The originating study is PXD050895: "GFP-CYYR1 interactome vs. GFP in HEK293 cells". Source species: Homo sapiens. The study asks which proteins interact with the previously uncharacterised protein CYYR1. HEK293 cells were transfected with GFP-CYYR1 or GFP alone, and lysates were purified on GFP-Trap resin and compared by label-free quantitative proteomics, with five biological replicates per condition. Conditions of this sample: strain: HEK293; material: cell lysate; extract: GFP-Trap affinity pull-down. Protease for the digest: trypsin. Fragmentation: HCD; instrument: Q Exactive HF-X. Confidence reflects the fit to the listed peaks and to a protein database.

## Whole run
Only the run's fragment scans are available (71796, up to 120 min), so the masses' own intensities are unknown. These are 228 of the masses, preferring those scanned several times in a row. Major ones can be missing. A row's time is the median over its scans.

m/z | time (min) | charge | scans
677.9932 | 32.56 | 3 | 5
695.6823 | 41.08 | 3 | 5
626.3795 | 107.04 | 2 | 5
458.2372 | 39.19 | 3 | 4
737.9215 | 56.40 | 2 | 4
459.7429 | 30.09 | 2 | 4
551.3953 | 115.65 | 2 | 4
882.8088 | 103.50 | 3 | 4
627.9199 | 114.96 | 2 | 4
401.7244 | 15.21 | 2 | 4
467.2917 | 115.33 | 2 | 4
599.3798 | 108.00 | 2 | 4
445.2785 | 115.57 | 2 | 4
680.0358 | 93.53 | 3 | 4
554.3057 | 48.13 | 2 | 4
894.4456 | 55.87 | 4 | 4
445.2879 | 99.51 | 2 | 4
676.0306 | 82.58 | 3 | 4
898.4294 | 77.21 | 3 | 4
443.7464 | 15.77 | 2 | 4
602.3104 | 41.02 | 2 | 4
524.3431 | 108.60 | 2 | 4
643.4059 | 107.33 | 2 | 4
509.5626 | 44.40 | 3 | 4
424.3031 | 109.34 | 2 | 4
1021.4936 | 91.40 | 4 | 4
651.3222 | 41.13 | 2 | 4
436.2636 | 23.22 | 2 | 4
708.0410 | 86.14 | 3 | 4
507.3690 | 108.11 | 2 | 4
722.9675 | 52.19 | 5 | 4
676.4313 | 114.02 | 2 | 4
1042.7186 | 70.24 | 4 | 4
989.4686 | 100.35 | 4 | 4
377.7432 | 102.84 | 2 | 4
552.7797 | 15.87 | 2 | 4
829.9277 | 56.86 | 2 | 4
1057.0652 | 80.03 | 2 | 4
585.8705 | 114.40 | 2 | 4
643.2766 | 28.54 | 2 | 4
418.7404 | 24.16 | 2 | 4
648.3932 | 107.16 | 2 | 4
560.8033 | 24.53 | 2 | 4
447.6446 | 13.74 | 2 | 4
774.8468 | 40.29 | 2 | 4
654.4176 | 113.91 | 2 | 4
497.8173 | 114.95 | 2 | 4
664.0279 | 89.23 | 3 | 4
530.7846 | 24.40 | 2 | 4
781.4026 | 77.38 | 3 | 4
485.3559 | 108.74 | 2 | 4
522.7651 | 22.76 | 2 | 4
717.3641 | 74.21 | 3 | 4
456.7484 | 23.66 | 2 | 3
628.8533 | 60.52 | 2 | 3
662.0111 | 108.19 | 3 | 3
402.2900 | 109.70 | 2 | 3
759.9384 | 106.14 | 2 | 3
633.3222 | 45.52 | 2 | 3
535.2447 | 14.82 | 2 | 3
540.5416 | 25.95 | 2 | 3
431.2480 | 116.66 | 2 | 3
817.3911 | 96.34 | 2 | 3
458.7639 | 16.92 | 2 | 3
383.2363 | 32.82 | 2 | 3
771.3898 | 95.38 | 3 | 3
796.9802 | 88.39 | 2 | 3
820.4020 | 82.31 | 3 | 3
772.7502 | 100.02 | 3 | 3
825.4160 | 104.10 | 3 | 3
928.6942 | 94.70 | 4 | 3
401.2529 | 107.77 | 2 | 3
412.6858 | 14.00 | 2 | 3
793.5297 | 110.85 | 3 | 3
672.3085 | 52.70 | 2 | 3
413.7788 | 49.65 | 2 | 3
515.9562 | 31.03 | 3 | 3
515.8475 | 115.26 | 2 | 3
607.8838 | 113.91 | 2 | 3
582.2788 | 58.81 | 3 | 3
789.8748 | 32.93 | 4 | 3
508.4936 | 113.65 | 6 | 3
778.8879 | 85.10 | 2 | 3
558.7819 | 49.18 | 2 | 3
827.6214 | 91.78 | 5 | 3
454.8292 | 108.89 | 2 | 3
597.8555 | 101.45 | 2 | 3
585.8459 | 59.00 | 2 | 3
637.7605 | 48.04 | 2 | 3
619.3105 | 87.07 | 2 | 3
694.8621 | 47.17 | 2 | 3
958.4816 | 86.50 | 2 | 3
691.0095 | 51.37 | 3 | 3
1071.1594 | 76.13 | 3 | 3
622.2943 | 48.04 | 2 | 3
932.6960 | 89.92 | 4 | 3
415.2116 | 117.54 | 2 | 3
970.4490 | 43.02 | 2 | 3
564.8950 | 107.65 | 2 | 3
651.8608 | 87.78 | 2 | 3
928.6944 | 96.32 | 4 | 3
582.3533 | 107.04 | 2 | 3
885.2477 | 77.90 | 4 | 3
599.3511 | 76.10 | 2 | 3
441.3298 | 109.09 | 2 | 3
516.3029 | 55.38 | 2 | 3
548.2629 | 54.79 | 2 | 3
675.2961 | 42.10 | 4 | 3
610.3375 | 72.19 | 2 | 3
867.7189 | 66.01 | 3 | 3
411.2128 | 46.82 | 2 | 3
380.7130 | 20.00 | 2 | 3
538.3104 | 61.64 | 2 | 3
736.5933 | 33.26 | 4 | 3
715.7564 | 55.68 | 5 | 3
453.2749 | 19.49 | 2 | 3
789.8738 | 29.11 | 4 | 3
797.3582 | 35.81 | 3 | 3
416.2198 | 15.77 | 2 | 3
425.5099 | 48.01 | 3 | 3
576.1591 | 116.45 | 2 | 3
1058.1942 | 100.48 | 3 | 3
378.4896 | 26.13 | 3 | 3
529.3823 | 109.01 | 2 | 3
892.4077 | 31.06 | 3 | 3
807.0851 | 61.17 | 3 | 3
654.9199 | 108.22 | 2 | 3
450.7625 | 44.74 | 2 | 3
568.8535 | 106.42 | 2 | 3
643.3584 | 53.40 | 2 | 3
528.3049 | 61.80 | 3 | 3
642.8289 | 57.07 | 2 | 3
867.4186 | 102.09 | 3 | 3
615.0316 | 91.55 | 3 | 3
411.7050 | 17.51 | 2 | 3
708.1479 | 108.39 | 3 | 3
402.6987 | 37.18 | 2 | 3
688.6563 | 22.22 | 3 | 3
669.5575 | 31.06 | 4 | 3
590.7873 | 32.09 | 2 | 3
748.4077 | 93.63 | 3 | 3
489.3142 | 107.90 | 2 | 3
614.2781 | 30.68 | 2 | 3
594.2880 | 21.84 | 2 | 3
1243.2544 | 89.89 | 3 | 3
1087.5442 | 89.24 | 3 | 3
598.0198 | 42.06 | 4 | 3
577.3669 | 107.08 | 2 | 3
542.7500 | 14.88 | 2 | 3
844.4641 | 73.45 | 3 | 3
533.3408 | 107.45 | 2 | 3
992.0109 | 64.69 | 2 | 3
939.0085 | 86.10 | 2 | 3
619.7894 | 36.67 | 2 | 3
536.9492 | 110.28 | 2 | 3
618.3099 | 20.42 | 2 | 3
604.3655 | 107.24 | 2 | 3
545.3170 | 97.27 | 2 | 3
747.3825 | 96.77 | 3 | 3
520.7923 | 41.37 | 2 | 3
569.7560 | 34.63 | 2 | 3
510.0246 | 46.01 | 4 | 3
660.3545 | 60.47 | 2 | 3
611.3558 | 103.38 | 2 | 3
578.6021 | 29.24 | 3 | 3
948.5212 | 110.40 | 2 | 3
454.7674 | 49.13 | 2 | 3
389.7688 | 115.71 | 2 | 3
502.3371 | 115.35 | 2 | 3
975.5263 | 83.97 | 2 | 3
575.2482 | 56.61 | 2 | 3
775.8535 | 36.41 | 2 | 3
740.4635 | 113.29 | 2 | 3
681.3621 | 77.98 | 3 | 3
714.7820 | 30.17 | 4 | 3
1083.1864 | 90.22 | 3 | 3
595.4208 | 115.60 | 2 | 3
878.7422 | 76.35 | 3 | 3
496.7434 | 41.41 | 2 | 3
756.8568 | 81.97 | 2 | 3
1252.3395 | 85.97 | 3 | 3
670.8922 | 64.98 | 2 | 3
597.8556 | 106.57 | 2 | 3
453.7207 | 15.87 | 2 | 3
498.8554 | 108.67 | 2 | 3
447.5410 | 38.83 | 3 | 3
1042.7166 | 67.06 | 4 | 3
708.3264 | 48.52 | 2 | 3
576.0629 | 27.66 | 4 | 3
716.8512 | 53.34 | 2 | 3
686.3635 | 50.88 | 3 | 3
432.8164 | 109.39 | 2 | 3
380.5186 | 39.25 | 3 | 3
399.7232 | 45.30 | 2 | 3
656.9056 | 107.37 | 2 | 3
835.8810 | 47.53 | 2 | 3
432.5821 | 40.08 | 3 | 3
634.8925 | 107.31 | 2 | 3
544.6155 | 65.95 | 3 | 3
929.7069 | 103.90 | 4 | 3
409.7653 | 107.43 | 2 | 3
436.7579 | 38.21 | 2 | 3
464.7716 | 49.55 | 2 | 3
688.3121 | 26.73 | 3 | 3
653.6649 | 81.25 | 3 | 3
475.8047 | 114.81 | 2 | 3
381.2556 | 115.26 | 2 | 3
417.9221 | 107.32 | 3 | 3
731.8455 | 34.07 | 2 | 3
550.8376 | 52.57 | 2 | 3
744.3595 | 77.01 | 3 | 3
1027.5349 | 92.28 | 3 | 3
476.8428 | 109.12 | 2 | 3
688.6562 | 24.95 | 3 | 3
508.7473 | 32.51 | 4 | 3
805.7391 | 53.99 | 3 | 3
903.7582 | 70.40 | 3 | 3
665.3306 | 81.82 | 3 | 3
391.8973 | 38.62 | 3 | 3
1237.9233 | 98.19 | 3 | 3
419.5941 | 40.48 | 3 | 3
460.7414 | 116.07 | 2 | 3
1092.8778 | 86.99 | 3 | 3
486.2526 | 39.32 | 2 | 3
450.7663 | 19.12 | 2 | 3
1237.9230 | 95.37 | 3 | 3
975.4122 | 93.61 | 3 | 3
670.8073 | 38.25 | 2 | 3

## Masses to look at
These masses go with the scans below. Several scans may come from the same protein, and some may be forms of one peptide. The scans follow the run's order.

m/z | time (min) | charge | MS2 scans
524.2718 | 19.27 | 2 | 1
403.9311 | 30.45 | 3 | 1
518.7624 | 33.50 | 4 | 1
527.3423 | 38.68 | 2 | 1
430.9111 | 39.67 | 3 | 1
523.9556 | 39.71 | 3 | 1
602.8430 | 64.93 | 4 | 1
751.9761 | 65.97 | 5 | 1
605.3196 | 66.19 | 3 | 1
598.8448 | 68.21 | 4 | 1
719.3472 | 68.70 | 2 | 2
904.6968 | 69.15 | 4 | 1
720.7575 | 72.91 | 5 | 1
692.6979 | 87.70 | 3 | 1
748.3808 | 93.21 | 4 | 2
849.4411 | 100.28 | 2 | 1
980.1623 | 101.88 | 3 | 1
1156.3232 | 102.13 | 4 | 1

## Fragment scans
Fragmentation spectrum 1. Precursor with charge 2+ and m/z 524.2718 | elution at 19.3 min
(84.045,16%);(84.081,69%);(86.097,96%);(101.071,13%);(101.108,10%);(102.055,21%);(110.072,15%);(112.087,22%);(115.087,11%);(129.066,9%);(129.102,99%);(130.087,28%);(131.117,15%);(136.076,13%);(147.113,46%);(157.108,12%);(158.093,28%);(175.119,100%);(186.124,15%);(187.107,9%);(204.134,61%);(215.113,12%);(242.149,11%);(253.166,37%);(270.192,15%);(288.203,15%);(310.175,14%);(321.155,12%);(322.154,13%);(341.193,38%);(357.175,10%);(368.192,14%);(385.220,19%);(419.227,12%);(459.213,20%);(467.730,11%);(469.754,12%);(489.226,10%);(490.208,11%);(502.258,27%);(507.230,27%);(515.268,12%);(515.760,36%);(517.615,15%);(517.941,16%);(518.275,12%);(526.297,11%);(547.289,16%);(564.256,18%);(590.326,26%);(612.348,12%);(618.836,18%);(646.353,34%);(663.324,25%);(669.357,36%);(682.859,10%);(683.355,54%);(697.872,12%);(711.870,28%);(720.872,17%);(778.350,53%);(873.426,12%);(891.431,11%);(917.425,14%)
Peak annotations: 175.12 -> y_1 +R; 564.26 -> y_5; 663.32 -> y_6 +V; 778.35 -> y_7 +D; 467.73 -> y_8^2+ +R; 270.19 -> b_2 +IR; 385.22 -> b_3 +D; 612.35 -> b_5 +VQ; 873.43 -> b_8 +CTG; 157.11 -> y_1-18; 158.09 -> y_1-17; 215.11 -> y_2-17; 917.43 -> y_8-17; 459.21 -> y_8-17^2+; 253.17 -> b_2-17; 368.19 -> b_3-17; 515.27 -> precursor-18^2+; 515.76 -> precursor-17^2+; 84.05 -> immonium Q-17; 86.10 -> immonium L/I; 101.07 -> immonium Q; 112.09 -> immonium R-17
Best hit: IRDVQCTGR
Match probability: 0.99
Source protein: Phosphoribosylformylglycinamidine synthase (PFAS, O15067)

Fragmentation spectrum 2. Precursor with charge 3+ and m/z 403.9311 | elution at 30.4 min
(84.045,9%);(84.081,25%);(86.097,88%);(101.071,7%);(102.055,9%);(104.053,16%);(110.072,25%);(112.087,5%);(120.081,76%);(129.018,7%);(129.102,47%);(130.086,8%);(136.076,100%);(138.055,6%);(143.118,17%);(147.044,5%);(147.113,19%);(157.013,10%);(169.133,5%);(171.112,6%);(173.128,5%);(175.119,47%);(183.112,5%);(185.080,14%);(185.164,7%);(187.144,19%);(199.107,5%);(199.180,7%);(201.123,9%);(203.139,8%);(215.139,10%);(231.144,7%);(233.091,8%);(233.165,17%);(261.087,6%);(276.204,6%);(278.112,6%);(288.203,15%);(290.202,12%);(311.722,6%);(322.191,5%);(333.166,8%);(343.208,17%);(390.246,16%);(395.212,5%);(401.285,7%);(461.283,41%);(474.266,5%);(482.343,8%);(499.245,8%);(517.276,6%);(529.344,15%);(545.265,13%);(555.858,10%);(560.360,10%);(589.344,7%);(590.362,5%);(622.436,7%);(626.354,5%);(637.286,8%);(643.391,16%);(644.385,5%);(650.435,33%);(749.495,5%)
Peak annotations: 175.12 -> y_1 +R; 390.25 -> y_3 +SK; 461.28 -> y_4 +A; 231.14 -> y_4^2+; 555.86 -> y_10^2+; 482.34 -> b_4; 290.20 -> b_5^2+ +P; 650.44 -> b_6 +A; 749.50 -> b_7 +V; 233.17 -> b_4-17^2+; 185.16 -> a_2; 622.44 -> a_6; 84.08 -> immonium K-17; 86.10 -> immonium L/I; 112.09 -> immonium R-17
Best hit: VLRLPAVASKR
Match probability: 0.99
Source protein: Phosphoribosylformylglycinamidine synthase (PFAS, O15067)

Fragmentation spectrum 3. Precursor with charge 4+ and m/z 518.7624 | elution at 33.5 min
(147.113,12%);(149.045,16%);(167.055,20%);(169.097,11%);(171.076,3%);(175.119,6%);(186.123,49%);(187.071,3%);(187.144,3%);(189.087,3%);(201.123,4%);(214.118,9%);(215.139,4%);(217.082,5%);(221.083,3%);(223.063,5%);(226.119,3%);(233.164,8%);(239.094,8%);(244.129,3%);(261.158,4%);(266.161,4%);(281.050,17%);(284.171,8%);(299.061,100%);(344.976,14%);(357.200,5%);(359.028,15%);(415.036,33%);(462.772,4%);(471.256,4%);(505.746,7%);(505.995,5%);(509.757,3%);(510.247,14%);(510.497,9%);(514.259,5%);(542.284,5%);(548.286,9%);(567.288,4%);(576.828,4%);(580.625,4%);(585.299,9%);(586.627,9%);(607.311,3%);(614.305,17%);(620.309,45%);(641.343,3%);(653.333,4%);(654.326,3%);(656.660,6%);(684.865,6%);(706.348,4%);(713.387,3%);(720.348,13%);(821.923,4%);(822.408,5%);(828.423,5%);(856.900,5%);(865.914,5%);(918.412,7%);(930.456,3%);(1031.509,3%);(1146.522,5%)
Peak annotations: 147.11 -> y_1 +K; 284.17 -> y_2 +H; 514.26 -> y_4 +TE; 585.30 -> y_5 +A; 713.39 -> y_6 +K; 357.20 -> y_6^2+; 828.42 -> y_7 +D; 471.26 -> y_8^2+ +I; 821.92 -> y_14^2+; 548.29 -> y_14^3+; 586.63 -> y_15^3+ +D; 620.31 -> y_16^3+ +T; 653.33 -> y_17^3+ +V; 214.12 -> b_2 +NV; 266.16 -> y_2-18; 567.29 -> y_5-18; 186.12 -> a_2
Best hit: NVTDSLRESEIDKATEHK
Match probability: 0.99
Source protein: Oxysterol-binding protein-related protein 11 (OSBPL11, Q9BXB4)

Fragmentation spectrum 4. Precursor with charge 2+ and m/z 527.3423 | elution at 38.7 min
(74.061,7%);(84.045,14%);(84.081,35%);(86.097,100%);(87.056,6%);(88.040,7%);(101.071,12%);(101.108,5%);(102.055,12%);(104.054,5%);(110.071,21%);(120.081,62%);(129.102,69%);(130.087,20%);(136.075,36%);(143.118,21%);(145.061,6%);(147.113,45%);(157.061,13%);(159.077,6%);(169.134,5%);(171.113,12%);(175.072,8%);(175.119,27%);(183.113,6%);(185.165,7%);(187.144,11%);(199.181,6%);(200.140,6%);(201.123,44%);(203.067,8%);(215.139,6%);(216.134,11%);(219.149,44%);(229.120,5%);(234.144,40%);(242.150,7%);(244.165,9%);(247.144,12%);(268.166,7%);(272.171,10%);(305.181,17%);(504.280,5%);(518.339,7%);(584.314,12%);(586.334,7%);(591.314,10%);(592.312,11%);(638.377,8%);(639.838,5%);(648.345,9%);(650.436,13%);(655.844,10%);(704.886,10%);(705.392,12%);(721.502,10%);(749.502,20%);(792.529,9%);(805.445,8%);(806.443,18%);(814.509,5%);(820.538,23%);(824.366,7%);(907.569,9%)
Relative to scan 2, the neutral mass is about 156.10 Da lighter. Recurring here: scan 2's b_6 and b_7. Shifted by that mass: that scan's y_3 to 234.14 (y_2 here), y_4 to 305.18 (y_3 here).
Peak annotations: 147.11 -> y_1 +K; 234.14 -> y_2 +S; 305.18 -> y_3 +A; 650.44 -> b_6; 749.50 -> b_7 +V; 820.54 -> b_8 +A; 907.57 -> b_9 +S; 129.10 -> y_1-18; 130.09 -> y_1-17; 216.13 -> y_2-18; 185.17 -> a_2; 721.50 -> a_7; 518.34 -> precursor-18^2+; 242.15 -> int AVA; 268.17 -> int PAV; 84.08 -> immonium K-17; 86.10 -> immonium L/I; 101.11 -> immonium K
Best hit: VLRLPAVASK
Match probability: 0.90
Source protein: Phosphoribosylformylglycinamidine synthase (PFAS, O15067)

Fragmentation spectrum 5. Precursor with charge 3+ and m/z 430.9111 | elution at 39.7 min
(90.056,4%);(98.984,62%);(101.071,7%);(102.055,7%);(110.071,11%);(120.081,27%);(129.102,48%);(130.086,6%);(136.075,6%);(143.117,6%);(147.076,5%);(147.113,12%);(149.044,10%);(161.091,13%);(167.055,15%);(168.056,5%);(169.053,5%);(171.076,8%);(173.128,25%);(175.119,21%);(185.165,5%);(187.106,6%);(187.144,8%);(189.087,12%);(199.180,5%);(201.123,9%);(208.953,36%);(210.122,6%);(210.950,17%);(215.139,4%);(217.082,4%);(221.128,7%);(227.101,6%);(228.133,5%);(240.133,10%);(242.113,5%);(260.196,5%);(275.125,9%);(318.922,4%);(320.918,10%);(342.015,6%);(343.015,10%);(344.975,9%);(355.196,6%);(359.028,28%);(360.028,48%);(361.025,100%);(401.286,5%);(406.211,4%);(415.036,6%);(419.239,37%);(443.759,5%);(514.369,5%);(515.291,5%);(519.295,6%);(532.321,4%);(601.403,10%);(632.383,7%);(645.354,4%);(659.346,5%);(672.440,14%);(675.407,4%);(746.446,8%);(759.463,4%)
Peak annotations: 175.12 -> y_1 +R; 419.24 -> y_3 +PF; 210.12 -> y_3^2+; 532.32 -> y_4 +I; 443.76 -> y_7^2+ +PEK; 515.29 -> y_4-17; 240.13 -> b_2-18; 102.06 -> a_1; 120.08 -> immonium F
Best hit: EKFPEKIPFR
Match probability: 0.90
Source protein: Serine/threonine-protein kinase mTOR (MTOR, P42345)
Probable co-eluting peptide: TSASIILR (2+), giving 189.09 -> b_2; 401.29 -> y_3; 514.37 -> y_4; 601.40 -> y_5; 672.44 -> y_6

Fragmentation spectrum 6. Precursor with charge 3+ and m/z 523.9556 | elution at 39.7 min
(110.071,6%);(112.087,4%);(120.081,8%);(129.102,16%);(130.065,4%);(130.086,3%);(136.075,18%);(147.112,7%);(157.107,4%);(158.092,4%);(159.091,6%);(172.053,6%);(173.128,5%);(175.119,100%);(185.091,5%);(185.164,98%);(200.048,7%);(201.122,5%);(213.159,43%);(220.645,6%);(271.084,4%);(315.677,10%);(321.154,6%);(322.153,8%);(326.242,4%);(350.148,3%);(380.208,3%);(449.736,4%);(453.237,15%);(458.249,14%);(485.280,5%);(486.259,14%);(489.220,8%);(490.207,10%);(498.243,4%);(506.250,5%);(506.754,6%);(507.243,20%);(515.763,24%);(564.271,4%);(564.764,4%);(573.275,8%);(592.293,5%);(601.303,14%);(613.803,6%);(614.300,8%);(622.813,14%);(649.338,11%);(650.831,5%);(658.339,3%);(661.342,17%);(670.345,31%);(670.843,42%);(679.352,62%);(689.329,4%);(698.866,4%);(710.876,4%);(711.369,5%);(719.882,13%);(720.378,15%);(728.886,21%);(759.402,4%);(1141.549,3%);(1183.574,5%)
Peak annotations: 175.12 -> y_1 +R; 315.68 -> y_5^2+; 458.25 -> y_7^2+ +RE; 515.76 -> y_8^2+ +D; 573.28 -> y_9^2+ +D; 622.81 -> y_10^2+ +V; 679.35 -> y_11^2+ +L; 453.24 -> y_11^3+; 728.89 -> y_12^2+ +V; 486.26 -> y_12^3+; 213.16 -> b_2 +IV; 326.24 -> b_3 +L; 157.11 -> y_1-18; 158.09 -> y_1-17; 449.74 -> y_7-17^2+; 506.75 -> y_8-18^2+; 564.27 -> y_9-18^2+; 564.76 -> y_9-17^2+; 613.80 -> y_10-18^2+; 614.30 -> y_10-17^2+; 670.35 -> y_11-18^2+; 670.84 -> y_11-17^2+; 719.88 -> y_12-18^2+; 720.38 -> y_12-17^2+; 185.16 -> a_2; 112.09 -> immonium R-17
Best hit: IVLVDDRECPVRR
Match probability: 0.99
Source protein: Phosphoribosylformylglycinamidine synthase (PFAS, O15067)

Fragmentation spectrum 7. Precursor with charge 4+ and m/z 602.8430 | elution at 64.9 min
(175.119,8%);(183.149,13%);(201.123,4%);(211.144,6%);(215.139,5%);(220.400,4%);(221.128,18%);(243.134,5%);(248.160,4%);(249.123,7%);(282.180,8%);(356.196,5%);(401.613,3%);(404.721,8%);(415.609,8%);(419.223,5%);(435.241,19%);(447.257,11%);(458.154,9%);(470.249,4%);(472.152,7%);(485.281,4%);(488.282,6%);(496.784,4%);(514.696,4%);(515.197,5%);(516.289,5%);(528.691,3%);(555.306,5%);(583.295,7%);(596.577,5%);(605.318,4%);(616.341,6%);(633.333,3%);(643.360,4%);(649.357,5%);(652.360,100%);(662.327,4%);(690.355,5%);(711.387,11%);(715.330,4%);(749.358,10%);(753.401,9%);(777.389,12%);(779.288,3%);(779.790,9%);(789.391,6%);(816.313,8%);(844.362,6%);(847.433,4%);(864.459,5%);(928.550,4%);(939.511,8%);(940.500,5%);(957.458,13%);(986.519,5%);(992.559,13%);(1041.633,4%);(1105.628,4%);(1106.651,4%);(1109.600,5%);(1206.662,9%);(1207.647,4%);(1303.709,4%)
Peak annotations: 175.12 -> y_1 +R; 488.28 -> y_4 +ALE; 616.34 -> y_5 +Q; 753.40 -> y_6 +H; 939.51 -> y_8 +SV; 1109.60 -> y_10 +GL; 555.31 -> y_10^2+; 1206.66 -> y_11 +P; 1303.71 -> y_12 +P; 652.36 -> y_12^2+; 435.24 -> y_12^3+; 470.25 -> b_4; 711.39 -> b_6 +LQ; 356.20 -> b_6^2+; 404.72 -> b_7^2+ +P; 992.56 -> b_9 +LA; 496.78 -> b_9^2+; 643.36 -> y_12-18^2+; 183.15 -> int PL-28; 201.12 -> int LS; 211.14 -> int PL; 215.14 -> int LE-28; 243.13 -> int LE; 282.18 -> int PLA
Best hit: KPPM[Oxidation]LQPLALPPGLSVHQALER
Match probability: 0.99
Source protein: Phosphoribosylformylglycinamidine synthase (PFAS, O15067)

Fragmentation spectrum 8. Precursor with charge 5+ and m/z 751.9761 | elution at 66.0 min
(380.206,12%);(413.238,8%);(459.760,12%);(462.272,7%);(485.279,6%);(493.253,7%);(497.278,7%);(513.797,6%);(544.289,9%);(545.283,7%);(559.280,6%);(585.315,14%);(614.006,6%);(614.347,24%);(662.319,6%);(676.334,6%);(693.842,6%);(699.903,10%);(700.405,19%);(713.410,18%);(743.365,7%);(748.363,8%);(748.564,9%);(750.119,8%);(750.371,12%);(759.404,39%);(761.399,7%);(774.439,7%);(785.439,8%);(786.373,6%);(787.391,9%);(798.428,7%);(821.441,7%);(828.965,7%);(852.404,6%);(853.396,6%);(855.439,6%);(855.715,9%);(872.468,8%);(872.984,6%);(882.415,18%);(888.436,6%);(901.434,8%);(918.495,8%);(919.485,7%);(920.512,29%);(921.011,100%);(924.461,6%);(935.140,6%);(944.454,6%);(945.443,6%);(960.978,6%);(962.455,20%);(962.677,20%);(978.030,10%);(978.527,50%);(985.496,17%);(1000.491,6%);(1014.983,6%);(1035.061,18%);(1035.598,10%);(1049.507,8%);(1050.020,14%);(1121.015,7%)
Peak annotations: 759.40 -> y_7; 380.21 -> y_7^2+; 888.44 -> y_8 +E; 985.50 -> y_9 +P; 493.25 -> y_9^2+; 1121.02 -> y_21^2+; 852.40 -> y_25^3+; 901.43 -> y_26^3+ +F; 585.32 -> b_4; 713.41 -> b_5 +K; 462.27 -> b_7^2+ +PI; 748.36 -> b_20^3+; 924.46 -> b_25^3+; 821.44 -> b_15-18^2+; 748.56 -> precursor-17^5+
Best hit: REWIKPIMFSGGIGSMEADHISKEAPEPGMEVVK
Match probability: 0.90
Source protein: Phosphoribosylformylglycinamidine synthase (PFAS, O15067)

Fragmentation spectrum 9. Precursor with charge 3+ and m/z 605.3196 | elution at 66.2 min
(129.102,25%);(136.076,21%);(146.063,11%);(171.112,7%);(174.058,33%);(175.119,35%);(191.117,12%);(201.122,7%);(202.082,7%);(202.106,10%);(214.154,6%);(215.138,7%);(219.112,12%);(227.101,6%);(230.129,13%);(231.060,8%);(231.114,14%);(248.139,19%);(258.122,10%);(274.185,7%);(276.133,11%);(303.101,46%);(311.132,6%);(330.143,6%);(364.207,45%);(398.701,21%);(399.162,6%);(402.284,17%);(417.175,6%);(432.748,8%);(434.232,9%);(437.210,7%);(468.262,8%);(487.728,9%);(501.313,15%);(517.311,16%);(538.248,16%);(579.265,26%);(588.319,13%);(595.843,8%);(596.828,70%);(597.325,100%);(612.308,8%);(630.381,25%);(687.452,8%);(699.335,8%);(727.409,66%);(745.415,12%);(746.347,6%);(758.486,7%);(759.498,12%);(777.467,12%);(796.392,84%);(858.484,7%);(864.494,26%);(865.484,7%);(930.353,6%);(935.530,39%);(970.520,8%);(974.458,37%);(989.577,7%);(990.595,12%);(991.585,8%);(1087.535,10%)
Peak annotations: 175.12 -> y_1 +R; 274.19 -> y_2 +V; 501.31 -> y_4 +NL; 727.41 -> y_6 +PE; 364.21 -> y_6^2+; 171.11 -> b_2 +LG; 437.21 -> b_4 +EH; 219.11 -> b_4^2+; 746.35 -> b_7 +PPD; 974.46 -> b_9 +LD; 487.73 -> b_9^2+; 1087.54 -> b_10 +L; 538.25 -> int PPDLD
Best hit: LGEHPPDLDLPENLVR
Match probability: 0.99
Source protein: Phosphoribosylformylglycinamidine synthase (PFAS, O15067)

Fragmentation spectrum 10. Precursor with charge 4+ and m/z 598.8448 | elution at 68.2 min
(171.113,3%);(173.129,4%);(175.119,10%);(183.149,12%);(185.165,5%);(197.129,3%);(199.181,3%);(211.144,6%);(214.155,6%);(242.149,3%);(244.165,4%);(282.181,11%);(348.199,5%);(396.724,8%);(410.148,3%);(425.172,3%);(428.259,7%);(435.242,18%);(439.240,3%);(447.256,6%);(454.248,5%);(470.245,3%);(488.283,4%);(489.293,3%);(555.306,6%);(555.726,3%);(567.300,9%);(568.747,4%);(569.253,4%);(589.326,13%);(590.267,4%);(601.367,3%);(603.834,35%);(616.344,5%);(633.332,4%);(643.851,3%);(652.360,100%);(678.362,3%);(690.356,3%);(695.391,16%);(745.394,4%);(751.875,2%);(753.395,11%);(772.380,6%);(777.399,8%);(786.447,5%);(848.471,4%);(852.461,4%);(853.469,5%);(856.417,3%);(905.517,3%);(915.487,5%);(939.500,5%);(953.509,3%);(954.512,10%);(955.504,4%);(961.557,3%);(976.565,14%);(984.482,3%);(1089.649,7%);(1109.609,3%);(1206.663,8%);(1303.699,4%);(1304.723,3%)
Against scan 7, this peptide measures about 15.99 Da lighter. Shared peaks include scan 7's y_6, y_8, y_10, y_10^2+, y_11, y_12, y_12^2+ and y_12^3+. Moved by the same mass, divided by the ion's charge: scan 7's b_4 to 454.25, b_6 to 695.39, b_6^2+ to 348.20, b_7^2+ to 396.72, b_9 to 976.57.
Peak annotations: 175.12 -> y_1 +R; 488.28 -> y_4 +ALE; 616.34 -> y_5 +Q; 753.40 -> y_6 +H; 852.46 -> y_7 +V; 939.50 -> y_8 +S; 1109.61 -> y_10 +GL; 555.31 -> y_10^2+; 1206.66 -> y_11 +P; 603.83 -> y_11^2+; 1303.70 -> y_12 +P; 652.36 -> y_12^2+; 435.24 -> y_12^3+; 454.25 -> b_4; 695.39 -> b_6 +LQ; 348.20 -> b_6^2+; 396.72 -> b_7^2+ +P; 976.57 -> b_9 +LA; 1089.65 -> b_10 +L; 643.85 -> y_12-17^2+; 678.36 -> b_6-17; 171.11 -> int GL; 183.15 -> int PL-28; 211.14 -> int PL; 214.16 -> int LQ-28; 242.15 -> int LQ; 282.18 -> int PLA; 439.24 -> int PPML; 470.25 -> int PMLQ
Best hit: KPPMLQPLALPPGLSVHQALER
Match probability: 0.99
Source protein: Phosphoribosylformylglycinamidine synthase (PFAS, O15067)

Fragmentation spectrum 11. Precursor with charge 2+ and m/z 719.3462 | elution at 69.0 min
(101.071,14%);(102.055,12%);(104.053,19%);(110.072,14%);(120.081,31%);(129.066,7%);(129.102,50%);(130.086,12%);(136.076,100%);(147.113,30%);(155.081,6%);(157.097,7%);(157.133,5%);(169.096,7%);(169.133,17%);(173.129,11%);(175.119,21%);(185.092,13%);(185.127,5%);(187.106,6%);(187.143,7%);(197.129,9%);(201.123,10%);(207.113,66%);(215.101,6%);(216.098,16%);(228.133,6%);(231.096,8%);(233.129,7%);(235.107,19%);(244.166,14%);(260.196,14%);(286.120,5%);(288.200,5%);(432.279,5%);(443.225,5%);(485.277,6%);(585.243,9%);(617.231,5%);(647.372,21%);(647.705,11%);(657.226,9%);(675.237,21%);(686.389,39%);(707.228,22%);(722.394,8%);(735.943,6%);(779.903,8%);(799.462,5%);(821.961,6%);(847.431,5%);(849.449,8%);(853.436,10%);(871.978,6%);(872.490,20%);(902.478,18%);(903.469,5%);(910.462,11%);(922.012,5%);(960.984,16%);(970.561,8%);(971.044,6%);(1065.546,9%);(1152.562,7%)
Peak annotations: 147.11 -> y_1 +K; 244.17 -> y_2 +P; 686.39 -> y_6; 799.46 -> y_7 +L; 902.48 -> y_8 +C; 1065.55 -> y_9 +Y; 1152.56 -> y_10 +S; 286.12 -> b_3 +MGP; 129.10 -> y_1-18; 130.09 -> y_1-17; 443.23 -> y_8-17^2+; 104.05 -> immonium M; 120.08 -> immonium F; 136.08 -> immonium Y
Best hit: MGPSYCLPPTFPK
Match probability: 0.99
Source protein: Phosphoribosylformylglycinamidine synthase (PFAS, O15067)

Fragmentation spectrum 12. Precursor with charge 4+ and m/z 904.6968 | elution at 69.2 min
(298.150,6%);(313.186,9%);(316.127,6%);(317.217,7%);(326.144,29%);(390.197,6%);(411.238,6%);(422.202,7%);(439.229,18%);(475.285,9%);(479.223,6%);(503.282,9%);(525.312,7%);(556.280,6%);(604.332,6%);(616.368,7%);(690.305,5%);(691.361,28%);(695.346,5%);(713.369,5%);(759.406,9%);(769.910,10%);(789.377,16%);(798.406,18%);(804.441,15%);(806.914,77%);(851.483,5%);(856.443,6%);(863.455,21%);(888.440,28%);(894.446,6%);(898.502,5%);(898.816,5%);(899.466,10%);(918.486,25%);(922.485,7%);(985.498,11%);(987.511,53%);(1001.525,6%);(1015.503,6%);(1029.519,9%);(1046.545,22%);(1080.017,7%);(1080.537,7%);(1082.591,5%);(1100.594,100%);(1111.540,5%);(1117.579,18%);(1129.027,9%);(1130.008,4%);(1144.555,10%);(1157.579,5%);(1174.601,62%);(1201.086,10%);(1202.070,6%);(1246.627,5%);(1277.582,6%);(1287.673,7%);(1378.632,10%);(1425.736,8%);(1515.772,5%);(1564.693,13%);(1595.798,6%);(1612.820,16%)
Relative to scan 8, this peptide measures about 140.09 Da lighter. Recurring here: scan 8's y_7, y_8 and y_9.
Peak annotations: 759.41 -> y_7; 888.44 -> y_8 +E; 985.50 -> y_9 +P; 1129.03 -> y_21^2+; 316.13 -> b_2 +EW; 1246.63 -> b_11; 1277.58 -> y_25-17^2+
Best hit: EWIKPIMFSGGIGSM[Oxidation]EADHISKEAPEPGMEVVK
Match probability: 0.60
Source protein: Phosphoribosylformylglycinamidine synthase (PFAS, O15067), if the peptide is right

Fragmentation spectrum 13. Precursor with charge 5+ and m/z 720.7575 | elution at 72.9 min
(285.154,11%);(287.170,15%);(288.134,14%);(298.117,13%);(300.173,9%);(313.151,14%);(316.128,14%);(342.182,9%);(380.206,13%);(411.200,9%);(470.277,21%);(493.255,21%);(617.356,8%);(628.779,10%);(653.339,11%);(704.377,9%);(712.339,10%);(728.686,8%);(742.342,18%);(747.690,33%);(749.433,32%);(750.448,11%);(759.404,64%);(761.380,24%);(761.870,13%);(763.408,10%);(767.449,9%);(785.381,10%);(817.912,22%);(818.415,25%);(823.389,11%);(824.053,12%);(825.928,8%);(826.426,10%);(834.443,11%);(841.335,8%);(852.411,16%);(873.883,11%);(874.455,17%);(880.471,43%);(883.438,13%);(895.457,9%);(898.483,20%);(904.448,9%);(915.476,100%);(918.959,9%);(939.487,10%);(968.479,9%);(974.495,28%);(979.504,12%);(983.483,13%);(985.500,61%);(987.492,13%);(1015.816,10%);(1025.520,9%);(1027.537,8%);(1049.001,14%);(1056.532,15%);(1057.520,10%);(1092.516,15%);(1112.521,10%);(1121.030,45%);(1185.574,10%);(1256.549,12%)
Compared with scan 8, the neutral mass is about 156.09 Da lighter. Recurring here: scan 8's y_7, y_7^2+, y_9, y_9^2+, y_21^2+ and y_25^3+.
Peak annotations: 759.40 -> y_7; 380.21 -> y_7^2+; 985.50 -> y_9 +PE; 493.26 -> y_9^2+; 1056.53 -> y_10 +A; 1185.57 -> y_11 +E; 825.93 -> y_15^2+; 883.44 -> y_16^2+ +D; 918.96 -> y_17^2+ +A; 983.48 -> y_18^2+ +E; 1049.00 -> y_19^2+ +M; 1092.52 -> y_20^2+ +S; 728.69 -> y_20^3+; 1121.03 -> y_21^2+ +G; 747.69 -> y_21^3+; 785.38 -> y_22^3+ +I; 823.39 -> y_24^3+ +GG; 852.41 -> y_25^3+ +S; 316.13 -> b_2 +EW; 767.45 -> b_6; 898.48 -> b_7 +M; 817.91 -> b_15^2+; 968.48 -> y_9-17; 1112.52 -> y_21-17^2+; 298.12 -> b_2-18; 411.20 -> b_3-18; 749.43 -> b_6-18; 880.47 -> b_7-18; 1027.54 -> b_8-18; 288.13 -> a_2; 285.15 -> int GGIG; 342.18 -> int PIM; 470.28 -> int KPIM; 818.42 -> b_15^2+ 13C; 826.43 -> y_15^2+ 13C
Best hit: EWIKPIMFSGGIGSMEADHISKEAPEPGMEVVK
Match probability: 0.99
Source protein: Phosphoribosylformylglycinamidine synthase (PFAS, O15067)

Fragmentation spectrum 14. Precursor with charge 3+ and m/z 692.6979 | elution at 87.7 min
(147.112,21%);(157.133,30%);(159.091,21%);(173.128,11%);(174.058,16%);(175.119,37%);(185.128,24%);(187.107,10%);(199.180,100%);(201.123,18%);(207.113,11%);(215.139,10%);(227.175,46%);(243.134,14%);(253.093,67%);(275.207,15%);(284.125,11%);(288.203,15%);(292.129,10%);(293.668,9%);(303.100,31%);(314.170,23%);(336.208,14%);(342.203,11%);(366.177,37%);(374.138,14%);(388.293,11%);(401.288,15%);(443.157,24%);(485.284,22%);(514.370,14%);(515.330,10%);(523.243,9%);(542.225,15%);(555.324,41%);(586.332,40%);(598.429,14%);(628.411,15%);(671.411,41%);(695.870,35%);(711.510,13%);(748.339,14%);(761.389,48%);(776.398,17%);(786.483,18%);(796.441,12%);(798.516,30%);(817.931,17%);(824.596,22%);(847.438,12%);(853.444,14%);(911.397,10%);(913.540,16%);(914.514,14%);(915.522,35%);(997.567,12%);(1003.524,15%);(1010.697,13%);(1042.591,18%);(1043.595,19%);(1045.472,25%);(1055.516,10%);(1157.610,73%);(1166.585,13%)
Peak annotations: 175.12 -> y_1 +R; 288.20 -> y_2 +L; 401.29 -> y_3 +L; 514.37 -> y_4 +L; 786.48 -> y_7 +SNA; 915.52 -> y_8 +E; 185.13 -> b_2 +AL; 314.17 -> b_3 +E; 157.13 -> a_2; 159.09 -> immonium W
Best hit: ALEIWGAEYQESNALLLR
Match probability: 0.98
Source protein: Phosphoribosylformylglycinamidine synthase (PFAS, O15067)

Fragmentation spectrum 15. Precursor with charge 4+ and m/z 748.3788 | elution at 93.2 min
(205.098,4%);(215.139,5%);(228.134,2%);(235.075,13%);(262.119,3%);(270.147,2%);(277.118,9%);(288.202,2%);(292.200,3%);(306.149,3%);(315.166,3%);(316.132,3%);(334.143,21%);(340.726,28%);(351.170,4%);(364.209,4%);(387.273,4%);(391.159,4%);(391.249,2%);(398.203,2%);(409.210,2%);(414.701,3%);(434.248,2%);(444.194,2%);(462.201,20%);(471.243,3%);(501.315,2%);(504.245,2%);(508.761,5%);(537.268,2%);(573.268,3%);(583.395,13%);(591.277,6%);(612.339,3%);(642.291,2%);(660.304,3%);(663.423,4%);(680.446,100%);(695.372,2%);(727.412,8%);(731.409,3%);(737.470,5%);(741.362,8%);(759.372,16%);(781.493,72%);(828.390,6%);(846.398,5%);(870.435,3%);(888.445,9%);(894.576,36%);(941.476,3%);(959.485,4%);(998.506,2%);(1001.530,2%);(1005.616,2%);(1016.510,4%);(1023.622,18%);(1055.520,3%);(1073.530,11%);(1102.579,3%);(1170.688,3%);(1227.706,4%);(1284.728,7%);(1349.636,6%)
Against scan 9, the neutral mass is about 1176.55 Da heavier. Recurring here: scan 9's y_4, y_6 and y_6^2+.
Peak annotations: 387.27 -> y_3 +LVR; 501.32 -> y_4 +N; 727.41 -> y_6 +PE; 364.21 -> y_6^2+; 228.13 -> b_3 +LGG; 695.37 -> b_8-17
Best hit: LGGTALAQCFSQLGEHPPDLDLPENLVR
Match probability: 0.60
Source protein: Phosphoribosylformylglycinamidine synthase (PFAS, O15067), if the peptide is right
Probable co-eluting peptide: M[Oxidation]SVQPTVSLGGFEITPPVVLR (3+), giving 235.08 -> b_2; 288.20 -> y_2; 334.14 -> b_3; 462.20 -> b_4; 583.40 -> y_5; 660.30 -> b_6; 680.45 -> y_6; 759.37 -> b_7; 781.49 -> y_7; 894.58 -> y_8; 959.49 -> b_9; 1016.51 -> b_10; 1023.62 -> y_9; 1073.53 -> b_11; 1170.69 -> y_10; 1227.71 -> y_11; 1284.73 -> y_12; 1349.64 -> b_13

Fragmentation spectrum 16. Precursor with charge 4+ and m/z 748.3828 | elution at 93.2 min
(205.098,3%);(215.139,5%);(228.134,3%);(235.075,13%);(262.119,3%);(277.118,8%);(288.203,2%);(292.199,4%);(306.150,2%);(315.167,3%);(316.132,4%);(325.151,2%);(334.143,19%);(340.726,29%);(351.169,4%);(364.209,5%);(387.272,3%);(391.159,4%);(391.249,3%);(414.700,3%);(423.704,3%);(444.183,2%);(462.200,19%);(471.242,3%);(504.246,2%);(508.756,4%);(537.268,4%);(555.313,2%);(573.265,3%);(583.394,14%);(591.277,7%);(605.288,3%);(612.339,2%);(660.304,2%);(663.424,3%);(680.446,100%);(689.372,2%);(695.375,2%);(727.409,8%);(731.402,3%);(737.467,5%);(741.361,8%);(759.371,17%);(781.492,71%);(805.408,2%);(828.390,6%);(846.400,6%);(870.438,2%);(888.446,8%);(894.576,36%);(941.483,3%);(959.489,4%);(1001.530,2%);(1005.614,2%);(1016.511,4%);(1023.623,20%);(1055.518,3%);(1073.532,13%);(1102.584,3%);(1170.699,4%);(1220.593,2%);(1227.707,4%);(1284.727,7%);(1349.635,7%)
Peak annotations: 387.27 -> y_3 +LVR; 727.41 -> y_6 +PEN; 364.21 -> y_6^2+; 689.37 -> y_12^2+; 228.13 -> b_3 +LGG; 695.38 -> b_8-17
Best hit: LGGTALAQCFSQLGEHPPDLDLPENLVR
Match probability: 0.60
Source protein: Phosphoribosylformylglycinamidine synthase (PFAS, O15067), if the peptide is right
Probable co-eluting peptide: M[Oxidation]SVQPTVSLGGFEITPPVVLR (3+), giving 235.08 -> b_2; 288.20 -> y_2; 334.14 -> b_3; 462.20 -> b_4; 583.39 -> y_5; 660.30 -> b_6; 680.45 -> y_6; 759.37 -> b_7; 781.49 -> y_7; 846.40 -> b_8; 894.58 -> y_8; 959.49 -> b_9; 1016.51 -> b_10; 1023.62 -> y_9; 1073.53 -> b_11; 1220.59 -> b_12; 1227.71 -> y_11; 1284.73 -> y_12; 1349.64 -> b_13

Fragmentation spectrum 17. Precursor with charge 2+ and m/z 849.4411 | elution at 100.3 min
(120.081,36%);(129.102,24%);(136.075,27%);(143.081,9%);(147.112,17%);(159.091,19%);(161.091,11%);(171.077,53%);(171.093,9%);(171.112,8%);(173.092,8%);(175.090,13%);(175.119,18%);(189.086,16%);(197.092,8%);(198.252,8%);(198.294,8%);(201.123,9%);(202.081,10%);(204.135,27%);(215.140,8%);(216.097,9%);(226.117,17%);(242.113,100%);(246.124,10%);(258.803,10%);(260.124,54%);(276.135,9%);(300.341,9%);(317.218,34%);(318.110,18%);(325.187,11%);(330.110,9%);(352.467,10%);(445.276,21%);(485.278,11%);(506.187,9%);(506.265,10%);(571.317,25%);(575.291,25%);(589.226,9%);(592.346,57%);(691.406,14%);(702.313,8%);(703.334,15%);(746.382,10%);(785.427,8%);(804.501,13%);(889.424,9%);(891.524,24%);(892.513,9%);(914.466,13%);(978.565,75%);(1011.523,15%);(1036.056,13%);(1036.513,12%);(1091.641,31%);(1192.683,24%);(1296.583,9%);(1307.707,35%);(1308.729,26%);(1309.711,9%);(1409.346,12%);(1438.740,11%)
Peak annotations: 147.11 -> y_1 +K; 204.14 -> y_2 +G; 317.22 -> y_3 +L; 445.28 -> y_4 +Q; 592.35 -> y_5 +F; 691.41 -> y_6 +V; 804.50 -> y_7 +L; 891.52 -> y_8 +S; 978.57 -> y_9 +S; 1091.64 -> y_10 +L; 1192.68 -> y_11 +T; 1307.71 -> y_12 +D; 1438.74 -> y_13 +M; 189.09 -> b_2 +ST; 260.12 -> b_3 +A; 506.19 -> b_5 +MD; 129.10 -> y_1-18; 171.08 -> b_2-18; 242.11 -> b_3-18; 589.23 -> b_6-18; 702.31 -> b_7-18; 161.09 -> a_2; 171.11 -> int LG; 173.09 -> int TA; 201.12 -> int LS; 215.14 -> int TL; 276.14 -> int FQ; 318.11 -> int AMD; 120.08 -> immonium F
Best hit: STAMDTLSSLVFQLGK
Match probability: 0.99
Source protein: Serine/threonine-protein kinase mTOR (MTOR, P42345)

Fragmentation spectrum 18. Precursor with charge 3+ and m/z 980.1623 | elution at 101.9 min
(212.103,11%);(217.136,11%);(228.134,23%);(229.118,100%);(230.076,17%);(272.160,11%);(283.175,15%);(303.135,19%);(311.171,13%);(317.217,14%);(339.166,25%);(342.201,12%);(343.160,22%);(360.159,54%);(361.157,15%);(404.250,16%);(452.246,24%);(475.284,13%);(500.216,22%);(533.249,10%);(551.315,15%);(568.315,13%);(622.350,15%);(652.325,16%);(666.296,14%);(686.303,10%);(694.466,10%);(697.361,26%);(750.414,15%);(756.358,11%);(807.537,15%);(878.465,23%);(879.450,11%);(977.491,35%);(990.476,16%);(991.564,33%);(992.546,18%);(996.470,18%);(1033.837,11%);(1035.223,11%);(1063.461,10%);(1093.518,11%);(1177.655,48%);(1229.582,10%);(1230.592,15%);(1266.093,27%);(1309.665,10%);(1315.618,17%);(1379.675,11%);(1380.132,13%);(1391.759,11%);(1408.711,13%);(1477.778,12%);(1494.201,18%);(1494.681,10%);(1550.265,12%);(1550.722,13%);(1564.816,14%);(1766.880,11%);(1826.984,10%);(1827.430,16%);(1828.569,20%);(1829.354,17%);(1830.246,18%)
Peak annotations: 317.22 -> y_3 +GLK; 404.25 -> y_4 +S; 475.28 -> y_5 +A; 622.35 -> y_6 +F; 750.41 -> y_7 +Q; 878.47 -> y_8 +Q; 991.56 -> y_9 +L; 1177.66 -> y_11 +SV; 1477.78 -> y_14 +SNV; 1564.82 -> y_15 +S; 879.45 -> y_28^3+; 303.14 -> b_2 +[Acetyl]-M[Oxidation]L; 360.16 -> b_3 +G; 686.30 -> b_7; 1309.67 -> y_28-18^2+; 500.22 -> b_5-18; 272.16 -> int LGT; 311.17 -> int PAAA
Best hit: [Acetyl]-M[Oxidation]LGTGPAAATTAATTSSNVSVLQQFASGLK
Match probability: 0.90
Source protein: Serine/threonine-protein kinase mTOR (MTOR, P42345)

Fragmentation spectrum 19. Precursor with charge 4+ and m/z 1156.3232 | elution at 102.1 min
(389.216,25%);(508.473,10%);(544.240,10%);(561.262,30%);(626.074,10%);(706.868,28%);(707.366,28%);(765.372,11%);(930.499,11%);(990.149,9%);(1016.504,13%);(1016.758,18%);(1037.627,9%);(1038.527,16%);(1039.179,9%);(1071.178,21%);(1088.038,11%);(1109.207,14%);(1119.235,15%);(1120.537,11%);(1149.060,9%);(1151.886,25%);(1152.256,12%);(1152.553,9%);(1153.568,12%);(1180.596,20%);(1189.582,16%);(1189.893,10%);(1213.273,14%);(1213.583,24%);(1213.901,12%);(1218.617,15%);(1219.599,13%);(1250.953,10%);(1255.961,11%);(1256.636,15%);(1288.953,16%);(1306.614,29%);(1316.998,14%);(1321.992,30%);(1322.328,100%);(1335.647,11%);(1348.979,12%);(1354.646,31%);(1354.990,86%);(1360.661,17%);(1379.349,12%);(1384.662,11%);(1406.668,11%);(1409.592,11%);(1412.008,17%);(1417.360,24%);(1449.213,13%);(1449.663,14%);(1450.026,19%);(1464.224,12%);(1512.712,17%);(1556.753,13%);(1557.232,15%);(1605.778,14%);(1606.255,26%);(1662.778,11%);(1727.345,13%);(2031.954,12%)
Peak annotations: 930.50 -> y_8; 706.87 -> y_12^2+; 1512.71 -> y_26^2+; 1250.95 -> y_32^3+; 1322.33 -> y_34^3+ +TL; 1354.65 -> y_35^3+ +P; 1412.01 -> y_37^3+ +GD; 389.22 -> b_3 +FQL; 561.26 -> b_5 +GD; 1605.78 -> b_28^2+; 544.24 -> b_5-17; 1153.57 -> b_11-17; 1556.75 -> b_28-98^2+; 707.37 -> y_12^2+ 13C; 1354.99 -> y_35^3+ 13C
Best hit: FQLGDPTLNALEIWGAEYQESNALLLRS[Phospho]PNRDFLTHVSAR
Match probability: 0.25
Alternative assignments: FQLGDPTLNALEIWGAEY[Phospho]QESNALLLRSPNRDFLTHVSAR (0.20); FQLGDPTLNALEIWGAEYQES[Phospho]NALLLRSPNRDFLTHVSAR (0.05)
The site of the modification is ambiguous.
Source protein: Phosphoribosylformylglycinamidine synthase (PFAS, O15067), if the peptide is right

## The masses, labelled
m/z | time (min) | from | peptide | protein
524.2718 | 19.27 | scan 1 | IRDVQCTGR | PFAS
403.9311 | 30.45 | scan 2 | VLRLPAVASKR | PFAS
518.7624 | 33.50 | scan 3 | NVTDSLRESEIDKATEHK | OSBPL11
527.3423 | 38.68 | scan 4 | VLRLPAVASK | PFAS
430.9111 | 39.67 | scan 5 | EKFPEKIPFR | MTOR
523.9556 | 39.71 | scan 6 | IVLVDDRECPVRR | PFAS
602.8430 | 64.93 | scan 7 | KPPM[Oxidation]LQPLALPPGLSVHQALER | PFAS
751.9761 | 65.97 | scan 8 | REWIKPIMFSGGIGSMEADHISKEAPEPGMEVVK | PFAS
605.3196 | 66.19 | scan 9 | LGEHPPDLDLPENLVR | PFAS
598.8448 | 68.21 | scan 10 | KPPMLQPLALPPGLSVHQALER | PFAS
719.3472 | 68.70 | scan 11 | MGPSYCLPPTFPK | PFAS
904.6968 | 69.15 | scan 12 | EWIKPIMFSGGIGSM[Oxidation]EADHISKEAPEPGMEVVK (uncertain) | PFAS, if the peptide is right
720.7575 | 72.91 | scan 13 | EWIKPIMFSGGIGSMEADHISKEAPEPGMEVVK | PFAS
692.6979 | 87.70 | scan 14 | ALEIWGAEYQESNALLLR | PFAS
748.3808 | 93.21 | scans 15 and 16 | LGGTALAQCFSQLGEHPPDLDLPENLVR (uncertain) | PFAS, if the peptide is right
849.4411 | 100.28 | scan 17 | STAMDTLSSLVFQLGK | MTOR
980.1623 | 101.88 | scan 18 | [Acetyl]-M[Oxidation]LGTGPAAATTAATTSSNVSVLQQFASGLK | MTOR
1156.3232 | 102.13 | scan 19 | FQLGDPTLNALEIWGAEYQESNALLLRS[Phospho]PNRDFLTHVSAR (only a guess) | PFAS, if the peptide is right

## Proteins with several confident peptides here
- Scans 1, 2, 4, 6, 7, 8, 9, 10, 11, 13 and 14: 10 peptides of Phosphoribosylformylglycinamidine synthase (PFAS, O15067). These scans cover residues 331-339, 418-451, 551-568, 598-610, 646-678, 875-890 and 1039-1051 of its 1338 residues. Scans 12, 15, 16 and 19 may belong here too.
- Scans 5, 17 and 18: 3 peptides of Serine/threonine-protein kinase mTOR (MTOR, P42345). These scans cover residues 1-30, 1171-1186 and 2369-2378 of its 2549 residues.